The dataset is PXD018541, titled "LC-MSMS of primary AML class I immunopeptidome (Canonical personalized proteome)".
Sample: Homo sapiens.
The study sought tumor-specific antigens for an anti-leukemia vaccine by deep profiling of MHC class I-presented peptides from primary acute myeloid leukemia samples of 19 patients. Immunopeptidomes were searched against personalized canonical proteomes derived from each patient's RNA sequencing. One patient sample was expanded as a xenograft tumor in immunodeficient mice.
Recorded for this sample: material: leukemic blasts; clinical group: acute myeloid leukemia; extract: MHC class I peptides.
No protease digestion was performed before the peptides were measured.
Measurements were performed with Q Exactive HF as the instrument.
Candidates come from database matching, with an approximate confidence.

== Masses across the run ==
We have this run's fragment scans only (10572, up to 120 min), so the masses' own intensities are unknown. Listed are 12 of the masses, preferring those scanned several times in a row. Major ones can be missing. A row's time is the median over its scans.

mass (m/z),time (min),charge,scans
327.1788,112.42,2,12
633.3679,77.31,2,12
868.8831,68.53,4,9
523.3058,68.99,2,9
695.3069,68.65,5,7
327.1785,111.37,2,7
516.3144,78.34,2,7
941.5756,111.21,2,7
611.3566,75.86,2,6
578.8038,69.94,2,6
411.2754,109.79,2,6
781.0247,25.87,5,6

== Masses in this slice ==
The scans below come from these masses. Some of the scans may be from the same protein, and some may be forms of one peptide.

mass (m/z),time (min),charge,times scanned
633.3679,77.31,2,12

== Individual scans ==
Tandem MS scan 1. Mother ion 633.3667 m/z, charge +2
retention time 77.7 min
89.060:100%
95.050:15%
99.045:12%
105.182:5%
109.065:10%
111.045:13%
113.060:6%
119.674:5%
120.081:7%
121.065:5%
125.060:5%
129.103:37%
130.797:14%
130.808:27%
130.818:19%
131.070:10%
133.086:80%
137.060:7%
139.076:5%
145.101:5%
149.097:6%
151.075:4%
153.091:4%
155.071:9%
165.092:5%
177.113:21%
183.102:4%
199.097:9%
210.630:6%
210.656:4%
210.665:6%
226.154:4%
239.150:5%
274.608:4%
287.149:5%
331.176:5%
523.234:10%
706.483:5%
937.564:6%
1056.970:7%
Assigned peaks: none
ID: unassigned

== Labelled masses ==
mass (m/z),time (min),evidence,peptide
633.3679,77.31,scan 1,not assigned